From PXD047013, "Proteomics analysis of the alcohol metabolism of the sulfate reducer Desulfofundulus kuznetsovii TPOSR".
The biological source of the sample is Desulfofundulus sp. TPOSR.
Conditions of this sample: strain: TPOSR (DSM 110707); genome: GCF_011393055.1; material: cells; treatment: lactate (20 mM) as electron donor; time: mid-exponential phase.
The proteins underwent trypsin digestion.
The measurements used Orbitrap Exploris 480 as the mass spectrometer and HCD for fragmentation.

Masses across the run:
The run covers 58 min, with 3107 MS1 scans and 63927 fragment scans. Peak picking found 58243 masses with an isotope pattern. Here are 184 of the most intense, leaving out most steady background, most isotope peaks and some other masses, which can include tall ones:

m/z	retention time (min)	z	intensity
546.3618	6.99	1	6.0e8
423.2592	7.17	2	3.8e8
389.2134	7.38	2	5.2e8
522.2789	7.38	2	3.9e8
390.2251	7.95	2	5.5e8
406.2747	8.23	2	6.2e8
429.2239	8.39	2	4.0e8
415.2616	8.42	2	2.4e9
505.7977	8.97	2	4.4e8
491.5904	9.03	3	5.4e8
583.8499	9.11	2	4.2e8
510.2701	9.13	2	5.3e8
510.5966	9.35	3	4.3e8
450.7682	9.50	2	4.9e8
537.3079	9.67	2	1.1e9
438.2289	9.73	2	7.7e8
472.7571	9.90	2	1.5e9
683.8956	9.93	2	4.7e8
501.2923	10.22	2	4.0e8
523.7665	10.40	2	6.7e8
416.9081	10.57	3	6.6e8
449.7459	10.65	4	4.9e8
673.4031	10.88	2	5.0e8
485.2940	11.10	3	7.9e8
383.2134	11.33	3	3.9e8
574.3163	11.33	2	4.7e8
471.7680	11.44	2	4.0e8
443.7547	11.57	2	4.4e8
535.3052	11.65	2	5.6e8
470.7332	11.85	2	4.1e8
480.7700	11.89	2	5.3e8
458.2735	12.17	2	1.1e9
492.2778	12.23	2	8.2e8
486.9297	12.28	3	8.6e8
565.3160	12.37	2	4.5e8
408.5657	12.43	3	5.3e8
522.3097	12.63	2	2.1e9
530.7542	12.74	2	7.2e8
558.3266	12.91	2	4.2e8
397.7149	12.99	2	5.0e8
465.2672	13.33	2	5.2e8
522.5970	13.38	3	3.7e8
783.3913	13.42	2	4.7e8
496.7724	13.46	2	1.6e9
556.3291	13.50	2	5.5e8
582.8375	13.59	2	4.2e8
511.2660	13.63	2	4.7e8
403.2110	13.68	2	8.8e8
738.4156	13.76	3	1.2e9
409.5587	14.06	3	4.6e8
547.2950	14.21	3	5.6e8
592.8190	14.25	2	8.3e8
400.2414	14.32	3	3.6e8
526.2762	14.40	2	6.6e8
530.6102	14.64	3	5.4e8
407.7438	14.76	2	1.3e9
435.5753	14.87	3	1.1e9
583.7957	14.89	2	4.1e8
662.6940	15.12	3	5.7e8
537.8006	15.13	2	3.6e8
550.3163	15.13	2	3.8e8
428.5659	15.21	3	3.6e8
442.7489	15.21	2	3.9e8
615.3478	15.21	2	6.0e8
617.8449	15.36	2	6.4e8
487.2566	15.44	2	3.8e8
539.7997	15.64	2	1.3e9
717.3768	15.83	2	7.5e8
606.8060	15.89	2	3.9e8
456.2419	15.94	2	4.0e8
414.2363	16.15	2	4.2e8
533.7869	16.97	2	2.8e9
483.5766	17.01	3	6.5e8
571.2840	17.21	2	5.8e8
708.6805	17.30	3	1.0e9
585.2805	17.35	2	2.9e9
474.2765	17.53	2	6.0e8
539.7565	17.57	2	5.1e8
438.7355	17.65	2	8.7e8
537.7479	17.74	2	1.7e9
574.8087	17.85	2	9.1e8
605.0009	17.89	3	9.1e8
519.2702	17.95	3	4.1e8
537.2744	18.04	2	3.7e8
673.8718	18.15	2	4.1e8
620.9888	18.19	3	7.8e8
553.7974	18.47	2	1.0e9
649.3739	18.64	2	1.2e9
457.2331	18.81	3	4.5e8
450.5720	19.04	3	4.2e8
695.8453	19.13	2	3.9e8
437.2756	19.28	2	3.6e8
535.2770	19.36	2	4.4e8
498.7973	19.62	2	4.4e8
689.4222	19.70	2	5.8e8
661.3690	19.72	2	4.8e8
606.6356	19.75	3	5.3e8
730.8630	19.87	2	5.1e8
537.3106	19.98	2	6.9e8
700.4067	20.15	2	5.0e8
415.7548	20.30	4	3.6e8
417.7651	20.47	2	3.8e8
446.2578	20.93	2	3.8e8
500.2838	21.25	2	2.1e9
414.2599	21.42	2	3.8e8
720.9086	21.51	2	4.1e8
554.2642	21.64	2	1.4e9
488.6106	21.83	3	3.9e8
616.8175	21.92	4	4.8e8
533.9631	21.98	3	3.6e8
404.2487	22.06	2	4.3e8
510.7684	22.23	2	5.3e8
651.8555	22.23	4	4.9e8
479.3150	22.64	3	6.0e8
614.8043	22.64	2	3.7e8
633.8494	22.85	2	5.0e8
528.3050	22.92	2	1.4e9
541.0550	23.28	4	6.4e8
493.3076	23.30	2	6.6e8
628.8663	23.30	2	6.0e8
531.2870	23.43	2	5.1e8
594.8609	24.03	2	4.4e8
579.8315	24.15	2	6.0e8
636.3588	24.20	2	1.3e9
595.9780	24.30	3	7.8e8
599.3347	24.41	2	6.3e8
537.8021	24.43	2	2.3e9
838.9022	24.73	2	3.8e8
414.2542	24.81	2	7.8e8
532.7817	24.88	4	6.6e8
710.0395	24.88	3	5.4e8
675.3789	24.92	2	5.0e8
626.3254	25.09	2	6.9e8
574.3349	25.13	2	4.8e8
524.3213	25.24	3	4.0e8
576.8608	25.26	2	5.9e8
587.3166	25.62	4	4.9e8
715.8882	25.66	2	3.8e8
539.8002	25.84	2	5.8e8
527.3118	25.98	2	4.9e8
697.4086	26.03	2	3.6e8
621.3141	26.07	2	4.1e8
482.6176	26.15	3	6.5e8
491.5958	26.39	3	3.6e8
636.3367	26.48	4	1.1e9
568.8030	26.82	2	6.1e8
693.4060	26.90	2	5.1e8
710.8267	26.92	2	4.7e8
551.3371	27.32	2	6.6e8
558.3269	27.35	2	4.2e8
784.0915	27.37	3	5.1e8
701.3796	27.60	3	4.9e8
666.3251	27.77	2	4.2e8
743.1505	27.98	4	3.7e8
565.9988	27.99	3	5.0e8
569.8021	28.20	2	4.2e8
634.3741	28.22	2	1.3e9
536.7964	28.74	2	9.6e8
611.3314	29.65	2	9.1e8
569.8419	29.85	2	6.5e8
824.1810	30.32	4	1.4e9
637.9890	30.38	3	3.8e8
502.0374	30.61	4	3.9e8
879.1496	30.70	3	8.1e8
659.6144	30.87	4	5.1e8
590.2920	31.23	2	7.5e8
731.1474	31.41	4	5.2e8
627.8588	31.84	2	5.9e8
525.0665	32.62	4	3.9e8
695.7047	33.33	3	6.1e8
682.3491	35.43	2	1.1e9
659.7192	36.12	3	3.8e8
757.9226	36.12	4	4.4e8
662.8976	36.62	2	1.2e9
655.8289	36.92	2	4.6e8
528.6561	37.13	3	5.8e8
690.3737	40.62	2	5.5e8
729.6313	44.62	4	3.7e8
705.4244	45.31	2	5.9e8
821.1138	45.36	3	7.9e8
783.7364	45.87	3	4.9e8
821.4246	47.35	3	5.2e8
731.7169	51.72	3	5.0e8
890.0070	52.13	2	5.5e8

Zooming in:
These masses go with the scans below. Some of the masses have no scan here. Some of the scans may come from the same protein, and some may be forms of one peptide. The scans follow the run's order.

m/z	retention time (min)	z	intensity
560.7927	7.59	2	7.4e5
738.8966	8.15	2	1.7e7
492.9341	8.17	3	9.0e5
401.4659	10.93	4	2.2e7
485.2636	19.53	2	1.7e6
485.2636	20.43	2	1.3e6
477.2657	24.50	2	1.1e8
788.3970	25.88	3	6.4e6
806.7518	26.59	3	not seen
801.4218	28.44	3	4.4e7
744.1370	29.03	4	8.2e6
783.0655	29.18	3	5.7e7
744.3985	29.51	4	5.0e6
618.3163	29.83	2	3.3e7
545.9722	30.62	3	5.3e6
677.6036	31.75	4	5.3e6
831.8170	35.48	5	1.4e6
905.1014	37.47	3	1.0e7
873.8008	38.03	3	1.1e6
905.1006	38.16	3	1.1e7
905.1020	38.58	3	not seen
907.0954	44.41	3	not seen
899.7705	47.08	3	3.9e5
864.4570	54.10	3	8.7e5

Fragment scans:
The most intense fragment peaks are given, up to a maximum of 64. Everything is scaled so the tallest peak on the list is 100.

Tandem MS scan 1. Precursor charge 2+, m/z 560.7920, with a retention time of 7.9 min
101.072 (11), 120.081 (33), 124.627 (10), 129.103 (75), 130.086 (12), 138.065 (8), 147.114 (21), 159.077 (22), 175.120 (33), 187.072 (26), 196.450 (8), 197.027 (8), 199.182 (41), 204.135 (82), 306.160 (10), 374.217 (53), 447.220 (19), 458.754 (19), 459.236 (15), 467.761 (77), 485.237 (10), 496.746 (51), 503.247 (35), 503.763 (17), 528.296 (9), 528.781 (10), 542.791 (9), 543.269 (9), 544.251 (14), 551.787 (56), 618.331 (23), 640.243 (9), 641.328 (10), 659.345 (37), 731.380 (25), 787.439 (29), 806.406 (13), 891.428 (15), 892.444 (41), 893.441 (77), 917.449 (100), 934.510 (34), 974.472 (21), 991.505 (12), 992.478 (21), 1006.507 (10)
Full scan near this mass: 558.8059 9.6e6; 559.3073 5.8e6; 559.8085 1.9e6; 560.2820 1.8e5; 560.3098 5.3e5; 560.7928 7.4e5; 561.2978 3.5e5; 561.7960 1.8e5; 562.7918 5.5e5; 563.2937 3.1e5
Shortlist:
#1 GEFKRPSDGK (near certain, 99%)
Annotated peaks:
- y1, 147.114
- y2, 204.135
- y5, 503.247
- y6, 659.345
- y7, 787.439
- y8, 934.510
- y8(2+), 467.761
- b2, 187.072
- b5, 618.331
- b8, 917.449
- b8(2+), 459.236
- b9, 974.472
- y1-18, 129.103
- y1-17, 130.086
- y5-18, 485.237
- y6-18, 641.328
- y8-18(2+), 458.754
- a2, 159.077
- parent-18(2+), 551.787
- immonium F, 120.081

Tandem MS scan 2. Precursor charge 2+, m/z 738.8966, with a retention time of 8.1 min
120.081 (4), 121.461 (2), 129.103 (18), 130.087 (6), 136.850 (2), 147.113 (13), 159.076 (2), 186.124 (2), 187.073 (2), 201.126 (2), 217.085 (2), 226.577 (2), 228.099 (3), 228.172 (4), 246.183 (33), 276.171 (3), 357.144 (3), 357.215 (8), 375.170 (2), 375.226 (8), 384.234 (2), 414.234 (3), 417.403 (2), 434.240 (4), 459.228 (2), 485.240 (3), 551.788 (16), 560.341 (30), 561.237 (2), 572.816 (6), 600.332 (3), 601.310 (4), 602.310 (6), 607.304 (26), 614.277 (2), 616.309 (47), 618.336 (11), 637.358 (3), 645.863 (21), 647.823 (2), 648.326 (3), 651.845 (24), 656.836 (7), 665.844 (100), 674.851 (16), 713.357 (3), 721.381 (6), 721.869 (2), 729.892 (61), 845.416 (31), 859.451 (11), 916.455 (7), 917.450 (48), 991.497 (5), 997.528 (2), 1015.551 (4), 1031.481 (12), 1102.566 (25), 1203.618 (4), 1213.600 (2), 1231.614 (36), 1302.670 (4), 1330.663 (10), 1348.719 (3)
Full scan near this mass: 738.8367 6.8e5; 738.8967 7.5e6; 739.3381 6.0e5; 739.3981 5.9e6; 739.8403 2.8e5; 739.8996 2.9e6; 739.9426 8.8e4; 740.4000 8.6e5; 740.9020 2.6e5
Relative to scan 1, this peptide measures about 356.21 Da heavier. Shared peaks include scan 1's b2, b5, b8, b8(2+) and y1. Shifted by that mass, divided by the ion's charge: that scan's b9 to 1330.663 (b12 here), y2 to 560.341 (y5 here), y5 to 859.451 (y8 here), y6 to 1015.551 (y9 here), y8(2+) to 645.863 (y11(2+) here).
Shortlist:
#1 GEFKRPSDGKEVK (near certain, 99%)
Annotated peaks:
- y1, 147.113
- y2, 246.183
- y3, 375.226
- y5, 560.341
- y8, 859.451
- y9, 1015.551
- y11(2+), 645.863
- b2, 187.073
- b5, 618.336
- b8, 917.450
- b8(2+), 459.228
- b10, 1102.566
- b10(2+), 551.788
- b11, 1231.614
- b11(2+), 616.309
- b12, 1330.663
- b12(2+), 665.844
- y1-18, 129.103
- y1-17, 130.087
- y2-18, 228.172
- y3-18, 357.215
- y11-17(2+), 637.358
- b5-18, 600.332
- b5-17, 601.310
- b11-18, 1213.600
- b11-18(2+), 607.304
- b12-18(2+), 656.836
- a2, 159.076
- a11, 1203.618
- parent-18(2+), 729.892
- GK internal, 186.124
- FK internal, 276.171
- PSDG internal, 357.144
- GKEV internal, 414.234
- PSDGK internal, 485.240
- PSDGKE internal, 614.277
- immonium F, 120.081

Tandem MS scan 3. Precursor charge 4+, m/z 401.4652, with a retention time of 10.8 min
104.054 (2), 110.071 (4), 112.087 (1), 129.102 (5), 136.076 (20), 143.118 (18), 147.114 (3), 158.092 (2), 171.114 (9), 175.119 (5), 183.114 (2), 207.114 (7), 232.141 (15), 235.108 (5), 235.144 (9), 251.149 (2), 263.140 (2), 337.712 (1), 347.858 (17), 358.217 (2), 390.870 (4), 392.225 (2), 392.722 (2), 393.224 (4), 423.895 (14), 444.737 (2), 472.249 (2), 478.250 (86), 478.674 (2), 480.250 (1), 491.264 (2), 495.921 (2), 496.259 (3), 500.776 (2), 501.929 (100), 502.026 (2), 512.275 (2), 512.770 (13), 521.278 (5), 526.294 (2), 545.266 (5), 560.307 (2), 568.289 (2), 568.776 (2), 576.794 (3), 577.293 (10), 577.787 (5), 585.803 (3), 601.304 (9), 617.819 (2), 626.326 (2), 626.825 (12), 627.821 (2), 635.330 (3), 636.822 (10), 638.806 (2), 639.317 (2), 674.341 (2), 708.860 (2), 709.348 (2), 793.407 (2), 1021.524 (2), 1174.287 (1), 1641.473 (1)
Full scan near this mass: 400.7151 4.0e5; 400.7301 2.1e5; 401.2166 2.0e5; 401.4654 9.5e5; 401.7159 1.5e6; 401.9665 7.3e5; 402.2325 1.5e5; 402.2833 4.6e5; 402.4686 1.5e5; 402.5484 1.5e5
Shortlist:
#1 VAYVEPSRRPTDGR (near certain, 98%)
Annotated peaks:
- y1, 175.119
- y2, 232.141
- y5, 545.266
- y9(2+), 521.278
- y9(3+), 347.858
- y10(2+), 585.803
- y10(3+), 390.870
- y11(2+), 635.330
- y11(3+), 423.895
- y12(3+), 478.250
- y13(3+), 501.929
- b2, 171.114
- y1-17, 158.092
- y9-18(2+), 512.275
- y9-17(2+), 512.770
- y10-18(2+), 576.794
- y10-17(2+), 577.293
- y11-18(2+), 626.326
- y11-17(2+), 626.825
- a2, 143.118
- AY-28 internal, 207.114
- AY internal, 235.108
- YV-28 internal, 235.144
- YV internal, 263.140
- immonium R-17, 112.087
- immonium Y, 136.076

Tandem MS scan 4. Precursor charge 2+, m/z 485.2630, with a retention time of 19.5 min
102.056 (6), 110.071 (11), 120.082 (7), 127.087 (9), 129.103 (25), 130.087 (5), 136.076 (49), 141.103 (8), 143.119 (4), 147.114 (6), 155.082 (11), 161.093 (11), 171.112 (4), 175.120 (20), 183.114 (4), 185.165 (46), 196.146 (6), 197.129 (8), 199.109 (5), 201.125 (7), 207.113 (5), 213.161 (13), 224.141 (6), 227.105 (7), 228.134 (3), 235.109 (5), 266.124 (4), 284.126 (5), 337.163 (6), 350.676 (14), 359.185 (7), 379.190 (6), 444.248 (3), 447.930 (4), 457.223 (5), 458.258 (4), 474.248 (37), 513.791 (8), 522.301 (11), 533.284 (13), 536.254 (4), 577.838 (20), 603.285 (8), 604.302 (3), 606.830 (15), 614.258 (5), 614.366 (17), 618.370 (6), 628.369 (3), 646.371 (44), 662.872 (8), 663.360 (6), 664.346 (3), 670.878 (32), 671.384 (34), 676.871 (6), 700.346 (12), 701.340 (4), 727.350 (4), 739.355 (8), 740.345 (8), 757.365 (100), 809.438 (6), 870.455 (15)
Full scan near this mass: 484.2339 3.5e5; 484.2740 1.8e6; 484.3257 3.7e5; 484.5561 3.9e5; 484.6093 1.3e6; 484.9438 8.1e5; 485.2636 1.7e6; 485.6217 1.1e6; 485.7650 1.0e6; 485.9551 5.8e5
Shortlist:
#1 VLGPEPW[Oxidation]R (likely, 65%)
#2 VLGPEP[Oxidation]WR (long shot, 5%)
Same sequence; the site is what is uncertain.
Annotated peaks, taking the likeliest candidate:
- y1, 175.120
- y3, 474.248
- y4, 603.285
- y5, 700.346
- y5(2+), 350.676
- y6, 757.365
- y6(2+), 379.190
- y7, 870.455
- b2, 213.161
- y2-18, 359.185
- y3-17, 457.223
- y6-18, 739.355
- y6-17, 740.345
- a2, 185.165
- GPE internal, 284.126
- immonium E, 102.056

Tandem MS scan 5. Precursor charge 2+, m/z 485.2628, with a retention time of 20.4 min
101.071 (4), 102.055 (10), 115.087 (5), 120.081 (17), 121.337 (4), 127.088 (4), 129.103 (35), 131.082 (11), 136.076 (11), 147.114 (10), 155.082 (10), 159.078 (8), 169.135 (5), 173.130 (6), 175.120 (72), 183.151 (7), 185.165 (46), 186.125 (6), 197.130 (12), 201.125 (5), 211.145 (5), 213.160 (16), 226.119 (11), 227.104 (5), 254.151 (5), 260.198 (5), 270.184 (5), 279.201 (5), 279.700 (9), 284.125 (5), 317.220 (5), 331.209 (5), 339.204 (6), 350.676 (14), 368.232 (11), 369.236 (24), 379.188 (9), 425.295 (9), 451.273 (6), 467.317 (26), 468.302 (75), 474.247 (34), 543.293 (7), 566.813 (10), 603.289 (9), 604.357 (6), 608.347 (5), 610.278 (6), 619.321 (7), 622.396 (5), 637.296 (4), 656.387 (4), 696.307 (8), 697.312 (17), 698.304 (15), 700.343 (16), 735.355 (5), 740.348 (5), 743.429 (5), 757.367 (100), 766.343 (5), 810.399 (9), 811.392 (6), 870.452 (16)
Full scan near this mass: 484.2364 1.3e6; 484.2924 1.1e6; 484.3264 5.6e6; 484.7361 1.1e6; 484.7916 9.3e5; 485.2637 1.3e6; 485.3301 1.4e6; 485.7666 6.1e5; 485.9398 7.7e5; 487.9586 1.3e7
Shortlist:
#1 VLGPEPW[Oxidation]R (likely, 65%)
#2 VLGPEP[Oxidation]WR (long shot, 10%)
Same sequence; the site is what is uncertain.
Annotated peaks, taking the likeliest candidate:
- y1, 175.120
- y3, 474.247
- y4, 603.289
- y5, 700.343
- y5(2+), 350.676
- y6, 757.367
- y6(2+), 379.188
- y7, 870.452
- b2, 213.160
- b3, 270.184
- y6-17, 740.348
- a2, 185.165
- GP-28 internal, 127.088
- GP internal, 155.082
- PE internal, 227.104
- GPE internal, 284.125
- immonium E, 102.055

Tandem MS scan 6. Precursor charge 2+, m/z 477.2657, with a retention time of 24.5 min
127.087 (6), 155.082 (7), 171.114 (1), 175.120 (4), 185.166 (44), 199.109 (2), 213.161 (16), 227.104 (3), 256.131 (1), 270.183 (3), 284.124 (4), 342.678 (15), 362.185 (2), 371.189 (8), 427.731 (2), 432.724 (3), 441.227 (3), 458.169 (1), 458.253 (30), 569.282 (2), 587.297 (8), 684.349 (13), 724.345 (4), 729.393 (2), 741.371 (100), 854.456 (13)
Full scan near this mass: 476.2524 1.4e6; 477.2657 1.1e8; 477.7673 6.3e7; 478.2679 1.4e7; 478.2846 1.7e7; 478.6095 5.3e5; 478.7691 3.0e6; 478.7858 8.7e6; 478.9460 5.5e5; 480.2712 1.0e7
Shortlist:
#1 VLGPEPWR (near certain, 99%)
Annotated peaks:
- y1, 175.120
- y3, 458.253
- y4, 587.297
- y5, 684.349
- y5(2+), 342.678
- y6, 741.371
- y6(2+), 371.189
- y7, 854.456
- y7(2+), 427.731
- b2, 213.161
- b3, 270.183
- y3-17, 441.227
- y4-18, 569.282
- y6-17, 724.345
- y6-18(2+), 362.185
- a2, 185.166
- GP-28 internal, 127.087
- GP internal, 155.082
- LG internal, 171.114
- PE-28 internal, 199.109
- PE internal, 227.104
- GPE internal, 284.124

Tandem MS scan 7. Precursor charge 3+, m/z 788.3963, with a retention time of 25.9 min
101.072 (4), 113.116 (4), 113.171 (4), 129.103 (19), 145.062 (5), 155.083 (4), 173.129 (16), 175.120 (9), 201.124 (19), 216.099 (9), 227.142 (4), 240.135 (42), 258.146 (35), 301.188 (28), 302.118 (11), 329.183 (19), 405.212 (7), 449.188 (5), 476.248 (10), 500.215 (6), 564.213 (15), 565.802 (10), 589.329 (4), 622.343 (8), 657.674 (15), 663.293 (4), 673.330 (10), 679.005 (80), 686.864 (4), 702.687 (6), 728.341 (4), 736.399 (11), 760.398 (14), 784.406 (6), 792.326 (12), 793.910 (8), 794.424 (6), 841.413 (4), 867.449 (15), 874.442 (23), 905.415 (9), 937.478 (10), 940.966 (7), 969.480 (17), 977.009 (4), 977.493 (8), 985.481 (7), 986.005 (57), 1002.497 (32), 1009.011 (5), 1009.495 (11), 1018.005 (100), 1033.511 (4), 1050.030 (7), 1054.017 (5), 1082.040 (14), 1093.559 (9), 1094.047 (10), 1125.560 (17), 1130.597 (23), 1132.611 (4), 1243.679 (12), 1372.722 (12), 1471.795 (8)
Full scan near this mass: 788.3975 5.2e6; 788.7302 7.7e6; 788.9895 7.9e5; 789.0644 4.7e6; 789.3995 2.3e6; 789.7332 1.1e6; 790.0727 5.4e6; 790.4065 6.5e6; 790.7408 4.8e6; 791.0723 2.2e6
Shortlist:
#1 ISGAPGM[Oxidation]FDVQ[Deamidated]IKQNGNLATER (near certain, 98%)
Annotated peaks:
- y1, 175.120
- y3, 405.212
- y4, 476.248
- y5, 589.329
- y7, 760.398
- y8, 874.442
- y9, 1002.497
- y10, 1130.597
- y10(2+), 565.802
- y11, 1243.679
- y11(2+), 622.343
- y12, 1372.722
- y12(2+), 686.864
- y13, 1471.795
- y13(2+), 736.399
- y14(2+), 793.910
- y15(2+), 867.449
- y16(2+), 940.966
- y17(2+), 969.480
- y18(2+), 1018.005
- y19(3+), 702.687
- y20(2+), 1082.040
- b2, 201.124
- b3, 258.146
- b4, 329.183
- y9-17, 985.481
- y17-64(2+), 937.478
- y18-64(2+), 986.005
- y18-17(2+), 1009.495
- y20-64(2+), 1050.030
- b3-18, 240.135
- a2, 173.129
- a4, 301.188
- SG internal, 145.062
- PG internal, 155.083
- SGA internal, 216.099
- PGM[Oxidation] internal, 302.118
- PGM[Oxidation]F internal, 449.188
- PGM[Oxidation]FD internal, 564.213
- immonium Q, 101.072

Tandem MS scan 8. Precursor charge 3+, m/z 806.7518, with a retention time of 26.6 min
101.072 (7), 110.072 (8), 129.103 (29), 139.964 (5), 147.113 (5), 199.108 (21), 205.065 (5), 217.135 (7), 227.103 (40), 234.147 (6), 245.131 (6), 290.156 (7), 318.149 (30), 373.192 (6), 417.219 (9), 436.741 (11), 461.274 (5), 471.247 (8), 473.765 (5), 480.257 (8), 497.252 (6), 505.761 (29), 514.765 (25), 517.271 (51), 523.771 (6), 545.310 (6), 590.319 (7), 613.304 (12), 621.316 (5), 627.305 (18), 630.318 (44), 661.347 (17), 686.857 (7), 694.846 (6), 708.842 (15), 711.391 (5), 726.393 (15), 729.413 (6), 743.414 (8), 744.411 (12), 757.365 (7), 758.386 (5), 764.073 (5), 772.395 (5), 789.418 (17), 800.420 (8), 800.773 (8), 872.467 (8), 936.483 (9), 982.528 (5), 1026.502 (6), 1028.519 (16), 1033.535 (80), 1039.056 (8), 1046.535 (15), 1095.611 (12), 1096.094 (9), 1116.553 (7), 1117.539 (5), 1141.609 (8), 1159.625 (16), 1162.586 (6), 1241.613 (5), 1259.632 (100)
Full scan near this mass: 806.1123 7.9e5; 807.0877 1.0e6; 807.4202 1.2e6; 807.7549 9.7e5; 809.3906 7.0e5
Shortlist:
#1 M[Oxidation]GIVKAQQSSLPEPFQAENLSK (near certain, 99%)
Annotated peaks:
- y1, 147.113
- y2, 234.147
- y4, 461.274
- y5, 590.319
- y6, 661.347
- y7, 789.418
- y8, 936.483
- y9, 1033.535
- y9(2+), 517.271
- y10, 1162.586
- y11, 1259.632
- y11(2+), 630.318
- y12(2+), 686.857
- b2, 205.065
- b3, 318.149
- b4, 417.219
- b5, 545.310
- b7, 744.411
- b8, 872.467
- b8(2+), 436.741
- b9(2+), 480.257
- b10, 1046.535
- b10(2+), 523.771
- b11, 1159.625
- y1-18, 129.103
- y7-17, 772.395
- y11-18, 1241.613
- y11-18(2+), 621.316
- b7-18, 726.393
- b9-18(2+), 471.247
- b10-18, 1028.519
- b10-18(2+), 514.765
- b11-18, 1141.609
- a3, 290.156
- PE-28 internal, 199.108
- PF-28 internal, 217.135
- PE internal, 227.103
- PF internal, 245.131
- immonium Q, 101.072

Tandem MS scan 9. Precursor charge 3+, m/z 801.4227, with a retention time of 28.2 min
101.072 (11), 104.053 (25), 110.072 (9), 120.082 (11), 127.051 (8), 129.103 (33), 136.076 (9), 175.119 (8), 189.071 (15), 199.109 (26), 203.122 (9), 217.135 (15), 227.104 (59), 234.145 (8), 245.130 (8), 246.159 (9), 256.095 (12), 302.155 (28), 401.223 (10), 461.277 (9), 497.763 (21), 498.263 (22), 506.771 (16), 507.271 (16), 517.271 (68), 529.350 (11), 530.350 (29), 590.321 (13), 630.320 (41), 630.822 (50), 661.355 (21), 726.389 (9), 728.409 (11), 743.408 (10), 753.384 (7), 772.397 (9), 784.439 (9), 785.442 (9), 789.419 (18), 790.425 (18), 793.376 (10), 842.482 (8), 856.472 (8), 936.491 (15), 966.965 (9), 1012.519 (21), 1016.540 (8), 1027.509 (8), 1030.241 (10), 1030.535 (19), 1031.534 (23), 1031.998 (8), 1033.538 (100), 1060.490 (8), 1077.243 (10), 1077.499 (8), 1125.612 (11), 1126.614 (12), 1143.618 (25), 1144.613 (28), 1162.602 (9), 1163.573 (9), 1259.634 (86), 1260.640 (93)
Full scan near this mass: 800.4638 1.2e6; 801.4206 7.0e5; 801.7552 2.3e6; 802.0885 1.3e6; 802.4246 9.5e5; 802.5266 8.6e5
Compared with scan 8, the neutral mass is about 15.99 Da lighter. Shared peaks include that scan's y5, y6, y7, y8, y9, y9(2+), y11 and y11(2+). Moved by the same mass: that scan's b3 to 302.155, b4 to 401.223, b7 to 728.409, b8 to 856.472, b10 to 1030.535.
Shortlist:
#1 MGIVKAQQSSLPEPFQAENLSK (near certain, 99%)
Annotated peaks:
- y2, 234.145
- y4, 461.277
- y5, 590.321
- y6, 661.355
- y7, 789.419
- y8, 936.491
- y9, 1033.538
- y9(2+), 517.271
- y11, 1259.634
- y11(2+), 630.320
- b2, 189.071
- b3, 302.155
- b4, 401.223
- b7, 728.409
- b8, 856.472
- b10, 1030.535
- b11, 1143.618
- y1-18, 129.103
- y7-17, 772.397
- b10-18, 1012.519
- b10-18(2+), 506.771
- b11-18, 1125.612
- b11-17, 1126.614
- PE-28 internal, 199.109
- PF-28 internal, 217.135
- PE internal, 227.104
- PF internal, 245.130
- immonium Q, 101.072
- immonium M, 104.053
- immonium F, 120.082
- b10-18(2+) M+1, 507.271
- y11(2+) M+1, 630.822
- y7 M+1, 790.425
- b10 M+1, 1031.534
- b11 M+1, 1144.613
- y11 M+1, 1260.640

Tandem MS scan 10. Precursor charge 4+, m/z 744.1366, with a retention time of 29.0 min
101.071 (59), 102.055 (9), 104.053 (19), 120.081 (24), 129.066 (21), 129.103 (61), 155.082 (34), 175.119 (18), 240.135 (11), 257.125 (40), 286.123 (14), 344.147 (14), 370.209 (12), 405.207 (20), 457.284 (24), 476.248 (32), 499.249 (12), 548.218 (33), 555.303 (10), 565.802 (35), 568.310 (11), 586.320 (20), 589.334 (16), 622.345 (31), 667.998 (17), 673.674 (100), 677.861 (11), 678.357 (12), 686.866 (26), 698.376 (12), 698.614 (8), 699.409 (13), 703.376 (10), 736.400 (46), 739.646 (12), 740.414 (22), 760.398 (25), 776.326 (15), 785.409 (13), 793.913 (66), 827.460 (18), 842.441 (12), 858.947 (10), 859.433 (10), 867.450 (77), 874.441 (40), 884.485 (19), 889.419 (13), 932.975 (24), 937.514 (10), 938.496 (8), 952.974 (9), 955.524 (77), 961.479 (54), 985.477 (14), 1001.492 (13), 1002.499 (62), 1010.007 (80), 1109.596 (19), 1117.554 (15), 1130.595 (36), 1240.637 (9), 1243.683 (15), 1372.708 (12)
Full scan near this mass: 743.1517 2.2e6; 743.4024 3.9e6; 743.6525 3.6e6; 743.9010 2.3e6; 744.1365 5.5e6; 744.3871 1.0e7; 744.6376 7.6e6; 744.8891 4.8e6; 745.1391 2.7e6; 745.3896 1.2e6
Compared with scan 7, the neutral mass is about 610.35 Da heavier. Recurring here: scan 7's y10, y10(2+), y11, y11(2+), y12(2+), y13(2+), y14(2+) and y15(2+).
Shortlist:
#1 GAQIEKISGAPGMFDVQ[Deamidated]IKQNGNLATER (near certain, 99%)
Annotated peaks:
- y1, 175.119
- y3, 405.207
- y4, 476.248
- y5, 589.334
- y6, 703.376
- y7, 760.398
- y8, 874.441
- y9, 1002.499
- y10, 1130.595
- y10(2+), 565.802
- y11, 1243.683
- y11(2+), 622.345
- y12(2+), 686.866
- y13(2+), 736.400
- y14(2+), 793.913
- y15(2+), 867.450
- y16(2+), 932.975
- y17(2+), 961.479
- y18(2+), 1010.007
- y18(3+), 673.674
- y21(2+), 1117.554
- b2, 129.066
- b3, 257.125
- b4, 370.209
- b5, 499.249
- b8, 827.460
- b9, 884.485
- b10, 955.524
- b12, 1109.596
- b12(2+), 555.303
- b13, 1240.637
- y9-17, 985.477
- y12-18(2+), 677.861
- y12-17(2+), 678.357
- y17-17(2+), 952.974
- y18-17(2+), 1001.492
- b10-18, 937.514
- b10-17, 938.496
- a2, 101.071
- PG internal, 155.082
- PGM internal, 286.123
- DVQ[Deamidated] internal, 344.147
- PGMFD internal, 548.218
- immonium E, 102.055
- immonium M, 104.053
- immonium F, 120.081

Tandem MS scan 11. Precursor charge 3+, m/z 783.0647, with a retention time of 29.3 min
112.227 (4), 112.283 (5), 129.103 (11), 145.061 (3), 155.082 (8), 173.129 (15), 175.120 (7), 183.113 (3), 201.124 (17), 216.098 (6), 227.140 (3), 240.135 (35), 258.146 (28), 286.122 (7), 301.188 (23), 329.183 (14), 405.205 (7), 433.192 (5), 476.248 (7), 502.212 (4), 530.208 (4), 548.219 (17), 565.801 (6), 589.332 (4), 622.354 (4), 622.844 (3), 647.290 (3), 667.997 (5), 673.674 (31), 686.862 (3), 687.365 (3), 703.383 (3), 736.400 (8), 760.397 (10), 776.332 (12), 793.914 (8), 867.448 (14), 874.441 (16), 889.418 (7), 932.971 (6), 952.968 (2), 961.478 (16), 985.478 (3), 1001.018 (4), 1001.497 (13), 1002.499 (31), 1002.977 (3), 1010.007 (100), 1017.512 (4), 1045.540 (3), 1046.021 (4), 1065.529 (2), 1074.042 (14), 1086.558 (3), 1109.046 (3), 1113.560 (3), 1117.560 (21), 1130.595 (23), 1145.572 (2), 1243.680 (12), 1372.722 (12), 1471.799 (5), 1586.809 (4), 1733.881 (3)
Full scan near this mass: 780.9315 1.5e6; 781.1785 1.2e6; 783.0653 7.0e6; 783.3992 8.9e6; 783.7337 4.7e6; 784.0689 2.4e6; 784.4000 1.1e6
Compared with scan 7, the neutral mass is about 15.99 Da lighter. Recurring here: that scan's y10(2+), y11, y12, y12(2+), y13, y13(2+), y14(2+) and y15(2+). Moved by the same mass, divided by the ion's charge: that scan's y16(2+) to 932.971, y17(2+) to 961.478, y18(2+) to 1010.007, y20(2+) to 1074.042.
Shortlist:
#1 ISGAPGMFDVQ[Deamidated]IKQNGNLATER (near certain, 99%)
Annotated peaks:
- y1, 175.120
- y4, 476.248
- y5, 589.332
- y6, 703.383
- y7, 760.397
- y8, 874.441
- y9, 1002.499
- y10, 1130.595
- y10(2+), 565.801
- y11, 1243.680
- y12, 1372.722
- y12(2+), 686.862
- y13, 1471.799
- y13(2+), 736.400
- y14, 1586.809
- y14(2+), 793.914
- y15, 1733.881
- y15(2+), 867.448
- y16(2+), 932.971
- y17(2+), 961.478
- y18(2+), 1010.007
- y20(2+), 1074.042
- y21(2+), 1117.560
- b2, 201.124
- b3, 258.146
- b4, 329.183
- y9-17, 985.478
- y10-17, 1113.560
- y17-17(2+), 952.968
- y18-17(2+), 1001.497
- y20-17(2+), 1065.529
- y21-17(2+), 1109.046
- b2-18, 183.113
- b3-18, 240.135
- a2, 173.129
- a4, 301.188
- SG internal, 145.061
- PG internal, 155.082
- SGA internal, 216.098
- PGM internal, 286.122
- PGMF internal, 433.192
- PGMFD internal, 548.219
- PGMFDV internal, 647.290
- y12(2+) M+1, 687.365

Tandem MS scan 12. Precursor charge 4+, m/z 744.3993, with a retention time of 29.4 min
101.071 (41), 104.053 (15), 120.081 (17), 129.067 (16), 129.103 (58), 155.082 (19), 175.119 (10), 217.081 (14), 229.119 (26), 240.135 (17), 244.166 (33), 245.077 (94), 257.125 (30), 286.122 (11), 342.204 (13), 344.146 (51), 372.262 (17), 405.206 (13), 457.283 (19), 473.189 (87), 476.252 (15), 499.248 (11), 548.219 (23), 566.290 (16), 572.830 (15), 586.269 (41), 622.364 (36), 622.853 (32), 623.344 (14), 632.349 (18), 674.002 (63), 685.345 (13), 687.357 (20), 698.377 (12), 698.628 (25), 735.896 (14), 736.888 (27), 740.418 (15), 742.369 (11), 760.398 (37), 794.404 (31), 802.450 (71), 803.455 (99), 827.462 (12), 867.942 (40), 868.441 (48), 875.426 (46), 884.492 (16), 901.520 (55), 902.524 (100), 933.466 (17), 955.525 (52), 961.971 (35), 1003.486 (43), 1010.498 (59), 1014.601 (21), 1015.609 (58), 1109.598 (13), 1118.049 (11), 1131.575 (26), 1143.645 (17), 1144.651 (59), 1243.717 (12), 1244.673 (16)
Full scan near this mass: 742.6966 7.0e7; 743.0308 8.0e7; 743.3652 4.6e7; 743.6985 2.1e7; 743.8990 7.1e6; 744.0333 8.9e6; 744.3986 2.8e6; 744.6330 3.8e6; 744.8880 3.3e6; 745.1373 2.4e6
Shortlist:
#1 GAQIEKISGAPGMFDVQIKQN[Deamidated]GNLATER as its M+1 isotope (very likely, 90%)
Annotated peaks:
- y1, 175.119
- y3, 405.206
- y4, 476.252
- y7, 760.398
- y8, 875.426
- y9, 1003.486
- y10, 1131.575
- y10(2+), 566.290
- y11, 1244.673
- b2, 129.067
- b3, 257.125
- b5, 499.248
- b8, 827.462
- b9, 884.492
- b10, 955.525
- b12, 1109.598
- b14-18(2+), 685.345
- a2, 101.071
- PGM internal, 286.122
- PGMFD internal, 548.219
- immonium M, 104.053
- immonium F, 120.081

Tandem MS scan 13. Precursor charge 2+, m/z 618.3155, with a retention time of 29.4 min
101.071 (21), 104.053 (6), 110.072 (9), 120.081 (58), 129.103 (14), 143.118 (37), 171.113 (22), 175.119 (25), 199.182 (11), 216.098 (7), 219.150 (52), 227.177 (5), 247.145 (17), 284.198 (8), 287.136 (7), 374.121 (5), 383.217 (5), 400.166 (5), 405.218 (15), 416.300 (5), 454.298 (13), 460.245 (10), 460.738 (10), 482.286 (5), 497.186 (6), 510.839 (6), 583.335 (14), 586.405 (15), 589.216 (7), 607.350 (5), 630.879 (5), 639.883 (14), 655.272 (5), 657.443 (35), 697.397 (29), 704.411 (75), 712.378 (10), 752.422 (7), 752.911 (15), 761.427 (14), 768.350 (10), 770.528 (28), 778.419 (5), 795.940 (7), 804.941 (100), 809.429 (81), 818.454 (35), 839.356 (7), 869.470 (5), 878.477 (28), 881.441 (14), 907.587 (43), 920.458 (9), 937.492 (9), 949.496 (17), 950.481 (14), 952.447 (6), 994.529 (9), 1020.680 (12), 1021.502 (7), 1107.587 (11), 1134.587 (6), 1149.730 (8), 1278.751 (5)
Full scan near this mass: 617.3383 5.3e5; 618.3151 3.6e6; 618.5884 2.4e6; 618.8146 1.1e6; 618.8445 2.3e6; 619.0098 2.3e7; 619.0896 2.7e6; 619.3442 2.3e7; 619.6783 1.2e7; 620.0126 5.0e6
Shortlist:
#1 GAGTMNPATFLR (very likely, 90%)
Annotated peaks:
- y1, 175.119
- y6, 704.411
- y7, 818.454
- y8, 949.496
- b4, 287.136
- b5-18, 400.166
- a2, 101.071
- immonium M, 104.053
- immonium F, 120.081
Likely interfering peptide: AVIITDSDHVILSAVQPETVAHR (4+), giving b2 171.113, b3 284.198, y3 383.217, y4 482.286, y5 583.335, y6 712.378, y7 809.429, y8 937.492, y10 1107.587

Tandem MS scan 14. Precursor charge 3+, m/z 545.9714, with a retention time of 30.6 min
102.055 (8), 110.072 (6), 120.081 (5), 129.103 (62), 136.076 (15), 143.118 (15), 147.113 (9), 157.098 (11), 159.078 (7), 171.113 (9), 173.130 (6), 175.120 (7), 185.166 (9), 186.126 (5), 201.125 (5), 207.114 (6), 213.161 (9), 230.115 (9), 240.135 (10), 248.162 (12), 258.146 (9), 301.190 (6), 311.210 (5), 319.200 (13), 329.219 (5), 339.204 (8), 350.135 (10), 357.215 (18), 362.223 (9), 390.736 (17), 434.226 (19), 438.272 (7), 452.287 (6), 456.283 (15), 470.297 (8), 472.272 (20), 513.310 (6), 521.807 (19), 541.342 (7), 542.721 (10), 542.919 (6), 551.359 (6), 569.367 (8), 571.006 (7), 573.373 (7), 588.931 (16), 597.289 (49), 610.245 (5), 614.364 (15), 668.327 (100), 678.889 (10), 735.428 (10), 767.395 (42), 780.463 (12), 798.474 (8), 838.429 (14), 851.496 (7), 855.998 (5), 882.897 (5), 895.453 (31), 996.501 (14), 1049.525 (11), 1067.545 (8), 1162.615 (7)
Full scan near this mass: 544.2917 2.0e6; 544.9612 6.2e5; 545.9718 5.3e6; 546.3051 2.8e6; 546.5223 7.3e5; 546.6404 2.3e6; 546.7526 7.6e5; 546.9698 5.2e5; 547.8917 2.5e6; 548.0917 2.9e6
Shortlist:
#1 VGSIVLATGAVAYDATK (near certain, 99%)
Annotated peaks:
- y1, 147.113
- y2, 248.162
- y3, 319.200
- y4, 434.226
- y5, 597.289
- y6, 668.327
- y7, 767.395
- y8, 838.429
- y9, 895.453
- y10, 996.501
- y11, 1067.545
- b2, 157.098
- b4, 357.215
- b5, 456.283
- b6, 569.367
- b9, 798.474
- y3-18, 301.190
- y11-18, 1049.525
- y12-18, 1162.615
- b4-18, 339.204
- b5-18, 438.272
- b6-18, 551.359
- b9-18, 780.463
- b10-18, 851.496
- a2, 129.103
- a4, 329.219
- AV-28 internal, 143.118
- TG internal, 159.078
- AV internal, 171.113
- SI-28 internal, 173.130
- IV-28 internal, 185.166
- SI internal, 201.125
- IV internal, 213.161
- ATG internal, 230.115
- GSI-18 internal, 240.135
- GSI internal, 258.146
- AYD internal, 350.135
- immonium Y, 136.076

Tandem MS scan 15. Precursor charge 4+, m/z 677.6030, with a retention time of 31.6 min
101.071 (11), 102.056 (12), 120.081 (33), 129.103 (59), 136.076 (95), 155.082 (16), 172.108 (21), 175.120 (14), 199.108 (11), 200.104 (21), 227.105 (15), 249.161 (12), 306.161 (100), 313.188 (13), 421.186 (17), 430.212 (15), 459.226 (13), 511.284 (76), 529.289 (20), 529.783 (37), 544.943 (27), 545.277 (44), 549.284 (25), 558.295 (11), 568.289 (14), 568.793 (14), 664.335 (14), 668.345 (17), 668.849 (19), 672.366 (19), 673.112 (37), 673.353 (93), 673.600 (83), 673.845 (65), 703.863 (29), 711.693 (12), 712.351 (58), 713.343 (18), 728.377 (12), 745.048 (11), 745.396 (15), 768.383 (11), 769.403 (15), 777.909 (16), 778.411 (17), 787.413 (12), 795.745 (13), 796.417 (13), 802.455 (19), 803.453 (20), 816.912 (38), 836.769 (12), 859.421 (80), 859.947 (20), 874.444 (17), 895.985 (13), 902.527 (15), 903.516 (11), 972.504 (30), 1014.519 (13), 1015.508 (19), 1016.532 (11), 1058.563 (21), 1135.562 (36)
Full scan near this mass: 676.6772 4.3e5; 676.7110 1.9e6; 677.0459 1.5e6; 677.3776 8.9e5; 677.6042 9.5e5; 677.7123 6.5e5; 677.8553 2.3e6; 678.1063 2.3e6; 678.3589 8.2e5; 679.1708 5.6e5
Shortlist:
#1 QALYVKEKDPEATVYIFYKDMR (near certain, 99%)
Annotated peaks:
- y1, 175.120
- y2, 306.161
- y3, 421.186
- y4, 549.284
- y5, 712.351
- y6, 859.421
- y6(2+), 430.212
- y7, 972.504
- y8, 1135.562
- y8(2+), 568.289
- y10(2+), 668.345
- y11(2+), 703.863
- y12(2+), 768.383
- y13(2+), 816.912
- y13(3+), 544.943
- y17(3+), 711.693
- y20(3+), 836.769
- b2, 200.104
- b3, 313.188
- b4-17, 459.226
- b5-17, 558.295
- b9-17, 1058.563
- b9-18(2+), 529.289
- b9-17(2+), 529.783
- b13-18(2+), 728.377
- b14-18(2+), 777.909
- b14-17(2+), 778.411
- b15-17(2+), 859.947
- a1, 101.071
- a2, 172.108
- parent-17(4+), 673.353
- PE-28 internal, 199.108
- PE internal, 227.105
- immonium E, 102.056
- immonium F, 120.081
- immonium Y, 136.076
- y13(3+) M+1, 545.277
- y8(2+) M+1, 568.793
- y10(2+) M+1, 668.849
- parent-17(4+) M+1, 673.600
- parent-17(4+) M+2, 673.845

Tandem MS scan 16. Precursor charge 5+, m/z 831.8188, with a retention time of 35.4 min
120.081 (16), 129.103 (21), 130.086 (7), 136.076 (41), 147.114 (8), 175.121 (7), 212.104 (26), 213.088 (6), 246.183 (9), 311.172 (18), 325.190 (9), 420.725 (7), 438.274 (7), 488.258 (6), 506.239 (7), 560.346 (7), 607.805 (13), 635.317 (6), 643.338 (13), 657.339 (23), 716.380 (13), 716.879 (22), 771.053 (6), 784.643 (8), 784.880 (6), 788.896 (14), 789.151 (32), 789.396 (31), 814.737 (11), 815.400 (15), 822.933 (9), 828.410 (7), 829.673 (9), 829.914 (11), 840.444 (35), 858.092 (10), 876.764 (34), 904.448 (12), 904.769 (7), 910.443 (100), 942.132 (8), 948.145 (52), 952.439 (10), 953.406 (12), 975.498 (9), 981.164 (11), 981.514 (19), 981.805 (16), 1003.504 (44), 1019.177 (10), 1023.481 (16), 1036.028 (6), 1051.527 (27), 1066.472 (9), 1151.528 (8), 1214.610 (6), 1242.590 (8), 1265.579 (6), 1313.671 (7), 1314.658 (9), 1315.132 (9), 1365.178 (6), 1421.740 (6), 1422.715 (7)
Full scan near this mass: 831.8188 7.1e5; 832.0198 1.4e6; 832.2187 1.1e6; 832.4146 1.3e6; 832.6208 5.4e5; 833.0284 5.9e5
Against scan 2, this peptide measures about 2678.28 Da heavier. Recurring here: that scan's y1, y2 and y5.
Shortlist:
#1 LSHLGFGQYPNVITGEMFEEMAARGEFKRPSDGKEVK (very likely, 90%)
Annotated peaks:
- y1, 147.114
- y2, 246.183
- y5, 560.346
- y20(3+), 771.053
- y21(3+), 814.737
- y23(3+), 876.764
- y24(2+), 1365.178
- y24(3+), 910.443
- y25(3+), 948.145
- y26(3+), 981.164
- y27(3+), 1019.177
- y28(3+), 1051.527
- b8, 840.444
- b8(2+), 420.725
- b9, 1003.504
- b11, 1214.610
- b11(2+), 607.805
- b12, 1313.671
- b12(2+), 657.339
- y1-18, 129.103
- y1-17, 130.086
- parent-17(5+), 828.410
- PN internal, 212.104
- PNV internal, 311.172
- immonium F, 120.081
- immonium Y, 136.076

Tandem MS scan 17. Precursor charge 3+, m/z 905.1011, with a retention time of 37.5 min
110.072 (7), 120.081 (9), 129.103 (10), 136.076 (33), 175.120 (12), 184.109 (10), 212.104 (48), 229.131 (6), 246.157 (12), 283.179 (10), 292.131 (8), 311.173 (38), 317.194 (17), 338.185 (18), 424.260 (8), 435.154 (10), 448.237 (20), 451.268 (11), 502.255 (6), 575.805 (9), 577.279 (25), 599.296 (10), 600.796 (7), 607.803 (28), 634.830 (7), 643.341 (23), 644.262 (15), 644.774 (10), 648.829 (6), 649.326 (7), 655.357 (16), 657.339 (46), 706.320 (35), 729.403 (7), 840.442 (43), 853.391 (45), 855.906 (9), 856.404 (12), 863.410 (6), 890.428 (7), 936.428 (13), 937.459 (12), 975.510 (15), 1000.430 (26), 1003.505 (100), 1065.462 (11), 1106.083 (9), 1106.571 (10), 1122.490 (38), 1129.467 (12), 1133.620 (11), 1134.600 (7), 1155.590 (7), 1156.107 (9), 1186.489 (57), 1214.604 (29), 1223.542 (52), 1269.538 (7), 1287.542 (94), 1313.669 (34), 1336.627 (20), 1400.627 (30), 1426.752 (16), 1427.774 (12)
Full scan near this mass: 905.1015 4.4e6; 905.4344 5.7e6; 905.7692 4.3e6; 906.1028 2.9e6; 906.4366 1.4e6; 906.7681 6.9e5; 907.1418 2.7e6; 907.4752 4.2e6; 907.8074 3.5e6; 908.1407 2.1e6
Relative to scan 16, the neutral mass is about 1441.78 Da lighter. Recurring here: that scan's b8, b9, b11, b11(2+), b12 and b12(2+).
Shortlist:
#1 LSHLGFGQYPNVITGEM[Oxidation]FEEMAAR (near certain, 99%)
Annotated peaks:
- y1, 175.120
- y2, 246.157
- y3, 317.194
- y4, 448.237
- y5, 577.279
- y6, 706.320
- y7, 853.391
- y8, 1000.430
- y9, 1129.467
- y10, 1186.489
- y11, 1287.542
- y12, 1400.627
- y15(2+), 855.906
- b3, 338.185
- b4, 451.268
- b6, 655.357
- b8, 840.442
- b9, 1003.505
- b9(2+), 502.255
- b11, 1214.604
- b11(2+), 607.803
- b12, 1313.669
- b12(2+), 657.339
- b13, 1426.752
- y2-17, 229.131
- y8-64, 936.428
- y10-64, 1122.490
- y11-64, 1223.542
- y11-18, 1269.538
- y12-64, 1336.627
- b11-17(2+), 599.296
- b12-17(2+), 648.829
- a9, 975.510
- PN-28 internal, 184.109
- PN internal, 212.104
- QY internal, 292.131
- PNV internal, 311.173
- PNVI internal, 424.260
- TGEM[Oxidation] internal, 435.154
- immonium H, 110.072
- immonium F, 120.081
- immonium Y, 136.076
- b12-17(2+) M+1, 649.326
- y15(2+) M+1, 856.404

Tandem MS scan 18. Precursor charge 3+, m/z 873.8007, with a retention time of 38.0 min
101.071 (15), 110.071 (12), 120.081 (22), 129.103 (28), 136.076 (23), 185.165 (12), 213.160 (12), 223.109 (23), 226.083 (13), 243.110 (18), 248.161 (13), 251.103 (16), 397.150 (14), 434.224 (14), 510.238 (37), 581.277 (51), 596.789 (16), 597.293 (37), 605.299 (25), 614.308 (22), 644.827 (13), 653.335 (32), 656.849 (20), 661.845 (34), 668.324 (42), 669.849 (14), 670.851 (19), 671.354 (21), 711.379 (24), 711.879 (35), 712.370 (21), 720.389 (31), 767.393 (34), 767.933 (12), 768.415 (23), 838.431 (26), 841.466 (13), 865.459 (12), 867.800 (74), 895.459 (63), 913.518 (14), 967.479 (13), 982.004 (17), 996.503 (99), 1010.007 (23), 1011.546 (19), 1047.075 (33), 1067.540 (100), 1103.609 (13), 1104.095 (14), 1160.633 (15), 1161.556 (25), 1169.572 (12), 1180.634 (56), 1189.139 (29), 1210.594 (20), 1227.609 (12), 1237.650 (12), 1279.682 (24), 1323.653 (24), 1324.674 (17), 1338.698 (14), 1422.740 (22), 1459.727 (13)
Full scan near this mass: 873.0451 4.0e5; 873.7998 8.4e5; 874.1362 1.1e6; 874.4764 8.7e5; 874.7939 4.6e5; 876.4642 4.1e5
Relative to scan 14, this peptide measures about 983.49 Da heavier. Shared peaks include that scan's y4, y5, y6, y7, y8, y9, y10 and y11.
Shortlist:
#1 QNGNLATERVGSIVLATGAVAYDATK (near certain, 99%)
Annotated peaks:
- y2, 248.161
- y4, 434.224
- y5, 597.293
- y6, 668.324
- y7, 767.393
- y8, 838.431
- y9, 895.459
- y10, 996.503
- y11, 1067.540
- y12, 1180.634
- y13, 1279.682
- y20(2+), 1011.546
- y21(2+), 1047.075
- y22(2+), 1103.609
- y23(2+), 1160.633
- y24(2+), 1189.139
- b2, 243.110
- b12, 1227.609
- b12(2+), 614.308
- b13(2+), 670.851
- b14(2+), 720.389
- y1-18, 129.103
- y25-17(2+), 1237.650
- b2-17, 226.083
- b4-17, 397.150
- b5-17, 510.238
- b6-17, 581.277
- b12-17, 1210.594
- b12-18(2+), 605.299
- b13-17, 1323.653
- b13-18(2+), 661.845
- b14-17, 1422.740
- b14-18(2+), 711.379
- b14-17(2+), 711.879
- b15-18(2+), 767.933
- b15-17(2+), 768.415
- a1, 101.071
- parent-18(3+), 867.800
- IV-28 internal, 185.165
- IV internal, 213.160
- immonium Y, 136.076
- b13(2+) M+1, 671.354

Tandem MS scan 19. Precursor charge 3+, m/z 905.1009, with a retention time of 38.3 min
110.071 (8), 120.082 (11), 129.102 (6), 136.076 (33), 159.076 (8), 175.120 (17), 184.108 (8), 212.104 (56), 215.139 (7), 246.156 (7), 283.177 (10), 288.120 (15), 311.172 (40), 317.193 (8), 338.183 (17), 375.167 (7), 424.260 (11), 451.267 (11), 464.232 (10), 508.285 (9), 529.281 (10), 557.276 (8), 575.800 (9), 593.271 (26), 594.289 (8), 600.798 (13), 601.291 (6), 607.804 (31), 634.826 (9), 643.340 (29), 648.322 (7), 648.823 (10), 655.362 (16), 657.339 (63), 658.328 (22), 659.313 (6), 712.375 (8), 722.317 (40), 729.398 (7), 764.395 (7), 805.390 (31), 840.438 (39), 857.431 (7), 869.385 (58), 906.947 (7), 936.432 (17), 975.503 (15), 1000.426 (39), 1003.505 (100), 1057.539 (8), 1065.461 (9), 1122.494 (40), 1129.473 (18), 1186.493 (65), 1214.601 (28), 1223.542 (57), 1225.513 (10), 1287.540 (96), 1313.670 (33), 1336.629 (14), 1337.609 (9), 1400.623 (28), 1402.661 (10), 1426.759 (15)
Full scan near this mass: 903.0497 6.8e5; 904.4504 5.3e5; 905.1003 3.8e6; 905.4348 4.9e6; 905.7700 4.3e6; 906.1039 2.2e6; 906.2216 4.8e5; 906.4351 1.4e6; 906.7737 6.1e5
The same precursor as scan 17. A modification may sit on another residue here, which would move the fragments between the two sites. Shared peaks include that scan's y1, y2, y3, y8, y9, y10, y11 and y12.
Shortlist:
#1 LSHLGFGQYPNVITGEMFEEM[Oxidation]AAR (near certain, 99%)
Annotated peaks:
- y1, 175.120
- y2, 246.156
- y3, 317.193
- y4, 464.232
- y5, 593.271
- y6, 722.317
- y7, 869.385
- y8, 1000.426
- y9, 1129.473
- y10, 1186.493
- y11, 1287.540
- y12, 1400.623
- b3, 338.183
- b4, 451.267
- b5, 508.285
- b6, 655.362
- b7, 712.375
- b8, 840.438
- b9, 1003.505
- b11, 1214.601
- b11(2+), 607.804
- b12, 1313.670
- b12(2+), 657.339
- b13, 1426.759
- b16(2+), 857.431
- y7-64, 805.390
- y8-64, 936.432
- y10-64, 1122.494
- y11-64, 1223.542
- y12-64, 1336.629
- b12-17(2+), 648.823
- a9, 975.503
- TG internal, 159.076
- PN-28 internal, 184.108
- PN internal, 212.104
- IT internal, 215.139
- TGE internal, 288.120
- PNV internal, 311.172
- YPN internal, 375.167
- PNVI internal, 424.260
- immonium H, 110.071
- immonium F, 120.082
- immonium Y, 136.076

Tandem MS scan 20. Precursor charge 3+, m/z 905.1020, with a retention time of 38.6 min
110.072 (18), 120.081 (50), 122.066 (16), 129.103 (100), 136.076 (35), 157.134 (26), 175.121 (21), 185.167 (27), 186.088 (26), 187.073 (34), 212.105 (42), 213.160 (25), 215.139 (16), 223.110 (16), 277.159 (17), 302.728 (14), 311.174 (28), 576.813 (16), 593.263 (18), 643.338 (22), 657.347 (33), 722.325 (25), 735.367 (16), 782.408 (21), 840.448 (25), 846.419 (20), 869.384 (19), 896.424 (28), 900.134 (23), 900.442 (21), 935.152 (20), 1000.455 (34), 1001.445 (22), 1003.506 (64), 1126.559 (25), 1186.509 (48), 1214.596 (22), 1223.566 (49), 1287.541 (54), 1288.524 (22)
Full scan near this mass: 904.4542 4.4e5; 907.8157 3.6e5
Same precursor as scan 17. A modification may sit on another residue here, which would move the fragments between the two sites. Recurring here: that scan's b8, b9, b11, b12(2+), y1, y10 and y11.
Shortlist:
#1 LSHLGFGQYPNVITGEMFEEM[Oxidation]AAR (very likely, 90%)
Annotated peaks:
- y1, 175.121
- y5, 593.263
- y6, 722.325
- y7, 869.384
- y10, 1186.509
- y11, 1287.541
- y17(2+), 1001.445
- b8, 840.448
- b9, 1003.506
- b11, 1214.596
- b12(2+), 657.347
- PNV internal, 311.174
- immonium H, 110.072
- immonium F, 120.081
- immonium Y, 136.076

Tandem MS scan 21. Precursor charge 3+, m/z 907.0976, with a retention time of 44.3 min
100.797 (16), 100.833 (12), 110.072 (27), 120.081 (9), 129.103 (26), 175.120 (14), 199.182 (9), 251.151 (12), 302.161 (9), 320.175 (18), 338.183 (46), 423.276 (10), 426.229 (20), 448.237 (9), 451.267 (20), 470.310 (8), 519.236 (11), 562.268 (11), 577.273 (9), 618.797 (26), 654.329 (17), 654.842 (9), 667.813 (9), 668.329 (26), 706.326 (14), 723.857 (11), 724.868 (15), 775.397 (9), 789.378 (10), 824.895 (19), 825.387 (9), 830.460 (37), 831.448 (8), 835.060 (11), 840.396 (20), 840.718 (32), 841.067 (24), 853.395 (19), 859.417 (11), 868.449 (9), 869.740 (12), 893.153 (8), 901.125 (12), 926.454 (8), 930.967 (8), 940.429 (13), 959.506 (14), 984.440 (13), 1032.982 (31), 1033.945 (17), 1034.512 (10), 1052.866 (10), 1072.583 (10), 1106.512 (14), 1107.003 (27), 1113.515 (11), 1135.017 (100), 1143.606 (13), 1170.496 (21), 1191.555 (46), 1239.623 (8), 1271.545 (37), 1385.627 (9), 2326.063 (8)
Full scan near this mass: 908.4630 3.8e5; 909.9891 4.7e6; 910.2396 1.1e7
Shortlist: not identified

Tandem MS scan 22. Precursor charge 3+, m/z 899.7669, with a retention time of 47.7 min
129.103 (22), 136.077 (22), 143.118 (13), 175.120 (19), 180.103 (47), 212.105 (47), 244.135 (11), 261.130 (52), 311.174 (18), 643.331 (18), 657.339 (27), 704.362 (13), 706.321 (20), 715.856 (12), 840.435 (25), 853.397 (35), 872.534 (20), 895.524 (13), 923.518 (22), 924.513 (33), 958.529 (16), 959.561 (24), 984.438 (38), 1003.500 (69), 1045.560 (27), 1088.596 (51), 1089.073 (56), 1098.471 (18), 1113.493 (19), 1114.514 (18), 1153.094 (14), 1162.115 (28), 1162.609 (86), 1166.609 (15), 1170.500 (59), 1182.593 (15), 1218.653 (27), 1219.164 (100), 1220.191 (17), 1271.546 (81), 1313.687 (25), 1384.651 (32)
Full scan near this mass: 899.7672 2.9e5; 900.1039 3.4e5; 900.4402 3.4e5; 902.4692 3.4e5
Compared with scan 19, this peptide measures about 16.00 Da lighter. Recurring here: that scan's b8, b9, b12, b12(2+) and y1. Shifted by that mass: scan 19's y6 to 706.321, y7 to 853.397, y8 to 984.438, y9 to 1113.493, y10 to 1170.500.
Shortlist:
#1 LSHLGFGQYPNVITGEMFEEMAAR (very likely, 90%)
Annotated peaks:
- y1, 175.120
- y6, 706.321
- y7, 853.397
- y8, 984.438
- y9, 1113.493
- y10, 1170.500
- y11, 1271.546
- y12, 1384.651
- b8, 840.435
- b9, 1003.500
- b12, 1313.687
- b12(2+), 657.339
- PNV internal, 311.174
- immonium Y, 136.077

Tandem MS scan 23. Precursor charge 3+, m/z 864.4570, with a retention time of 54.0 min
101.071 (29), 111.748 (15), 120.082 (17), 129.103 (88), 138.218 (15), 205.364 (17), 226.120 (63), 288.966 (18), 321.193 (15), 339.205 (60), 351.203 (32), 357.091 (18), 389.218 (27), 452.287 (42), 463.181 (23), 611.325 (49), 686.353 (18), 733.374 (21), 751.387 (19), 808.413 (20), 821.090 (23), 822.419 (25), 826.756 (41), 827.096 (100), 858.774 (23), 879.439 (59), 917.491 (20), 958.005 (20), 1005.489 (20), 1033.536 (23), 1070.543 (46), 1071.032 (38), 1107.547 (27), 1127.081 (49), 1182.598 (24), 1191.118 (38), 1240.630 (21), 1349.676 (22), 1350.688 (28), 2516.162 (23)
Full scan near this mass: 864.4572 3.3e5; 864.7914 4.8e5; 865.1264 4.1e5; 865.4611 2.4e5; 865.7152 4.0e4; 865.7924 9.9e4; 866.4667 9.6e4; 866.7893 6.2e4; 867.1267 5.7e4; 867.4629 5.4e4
Shortlist:
#1 IPQIIAEFAEKLEEVGPNPYKGF as its M+2 isotope (very likely, 90%)
Annotated peaks:
- y3, 351.203
- y5, 611.325
- y7, 822.419
- y8, 879.439
- y10, 1107.547
- y12, 1349.676
- b3, 339.205
- b4, 452.287
- b3-18, 321.193
- PYK internal, 389.218
- immonium Q, 101.071
- immonium F, 120.082
- y12 M+1, 1350.688

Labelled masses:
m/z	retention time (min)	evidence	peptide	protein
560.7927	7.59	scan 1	GEFKRPSDGK	Putative adenylylsulfate reductase-associated electron transfer protein QmoB (A0A1M6L585)
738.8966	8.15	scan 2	GEFKRPSDGKEVK	Putative adenylylsulfate reductase-associated electron transfer protein QmoB (A0A1M6L585)
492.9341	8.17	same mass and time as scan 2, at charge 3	GEFKRPSDGKEVK	Putative adenylylsulfate reductase-associated electron transfer protein QmoB (A0A1M6L585)
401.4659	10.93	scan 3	VAYVEPSRRPTDGR	glyQ
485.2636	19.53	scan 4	VLGPEPW[Oxidation]R (uncertain)	glyQ, if the peptide is right
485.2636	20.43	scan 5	VLGPEPW[Oxidation]R (uncertain)	glyQ, if the peptide is right
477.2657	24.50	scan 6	VLGPEPWR	glyQ
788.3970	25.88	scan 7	ISGAPGM[Oxidation]FDVQ[Deamidated]IKQNGNLATER	Putative adenylylsulfate reductase-associated electron transfer protein QmoB (A0A1M6L585)
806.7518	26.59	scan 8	M[Oxidation]GIVKAQQSSLPEPFQAENLSK	Putative adenylylsulfate reductase-associated electron transfer protein QmoB (A0A1M6L585)
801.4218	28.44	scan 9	MGIVKAQQSSLPEPFQAENLSK	Putative adenylylsulfate reductase-associated electron transfer protein QmoB (A0A1M6L585)
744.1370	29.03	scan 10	GAQIEKISGAPGMFDVQ[Deamidated]IKQNGNLATER	Putative adenylylsulfate reductase-associated electron transfer protein QmoB (A0A1M6L585)
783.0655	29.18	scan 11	ISGAPGMFDVQ[Deamidated]IKQNGNLATER	Putative adenylylsulfate reductase-associated electron transfer protein QmoB (A0A1M6L585)
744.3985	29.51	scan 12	GAQIEKISGAPGMFDVQIKQN[Deamidated]GNLATER as its M+1 isotope	Putative adenylylsulfate reductase-associated electron transfer protein QmoB (A0A1M6L585)
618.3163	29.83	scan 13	GAGTMNPATFLR	glyQ
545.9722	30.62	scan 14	VGSIVLATGAVAYDATK	Putative adenylylsulfate reductase-associated electron transfer protein QmoB (A0A1M6L585)
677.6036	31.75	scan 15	QALYVKEKDPEATVYIFYKDMR	Putative adenylylsulfate reductase-associated electron transfer protein QmoB (A0A1M6L585)
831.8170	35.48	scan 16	LSHLGFGQYPNVITGEMFEEMAARGEFKRPSDGKEVK	Putative adenylylsulfate reductase-associated electron transfer protein QmoB (A0A1M6L585)
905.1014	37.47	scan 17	LSHLGFGQYPNVITGEM[Oxidation]FEEMAAR	Putative adenylylsulfate reductase-associated electron transfer protein QmoB (A0A1M6L585)
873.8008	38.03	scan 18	QNGNLATERVGSIVLATGAVAYDATK	Putative adenylylsulfate reductase-associated electron transfer protein QmoB (A0A1M6L585)
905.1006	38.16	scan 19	LSHLGFGQYPNVITGEMFEEM[Oxidation]AAR	Putative adenylylsulfate reductase-associated electron transfer protein QmoB (A0A1M6L585)
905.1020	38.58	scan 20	LSHLGFGQYPNVITGEMFEEM[Oxidation]AAR	Putative adenylylsulfate reductase-associated electron transfer protein QmoB (A0A1M6L585)
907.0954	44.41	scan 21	no label	-
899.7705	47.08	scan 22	LSHLGFGQYPNVITGEMFEEMAAR	Putative adenylylsulfate reductase-associated electron transfer protein QmoB (A0A1M6L585)
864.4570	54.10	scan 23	IPQIIAEFAEKLEEVGPNPYKGF as its M+2 isotope	a variant or close relative of Putative adenylylsulfate reductase-associated electron transfer protein QmoB (A0A1M6L585)

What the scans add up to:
- Scans 1, 2, 7, 8, 9, 10, 11, 12, 14, 15, 16, 17, 18, 19, 20, 22 and 23: 11 peptides of Putative adenylylsulfate reductase-associated electron transfer protein QmoB (SAMN02745219_03060, A0A1M6L585, Desulfofundulus thermosubterraneus) or of its close relatives.
- Scans 3, 6 and 13: 3 peptides of Glycine--tRNA ligase alpha subunit (glyQ, A0A1M6A5V3, Desulfofundulus thermosubterraneus). These scans cover residues 30-63 of its 289 residues. Scans 4 and 5 may belong here too.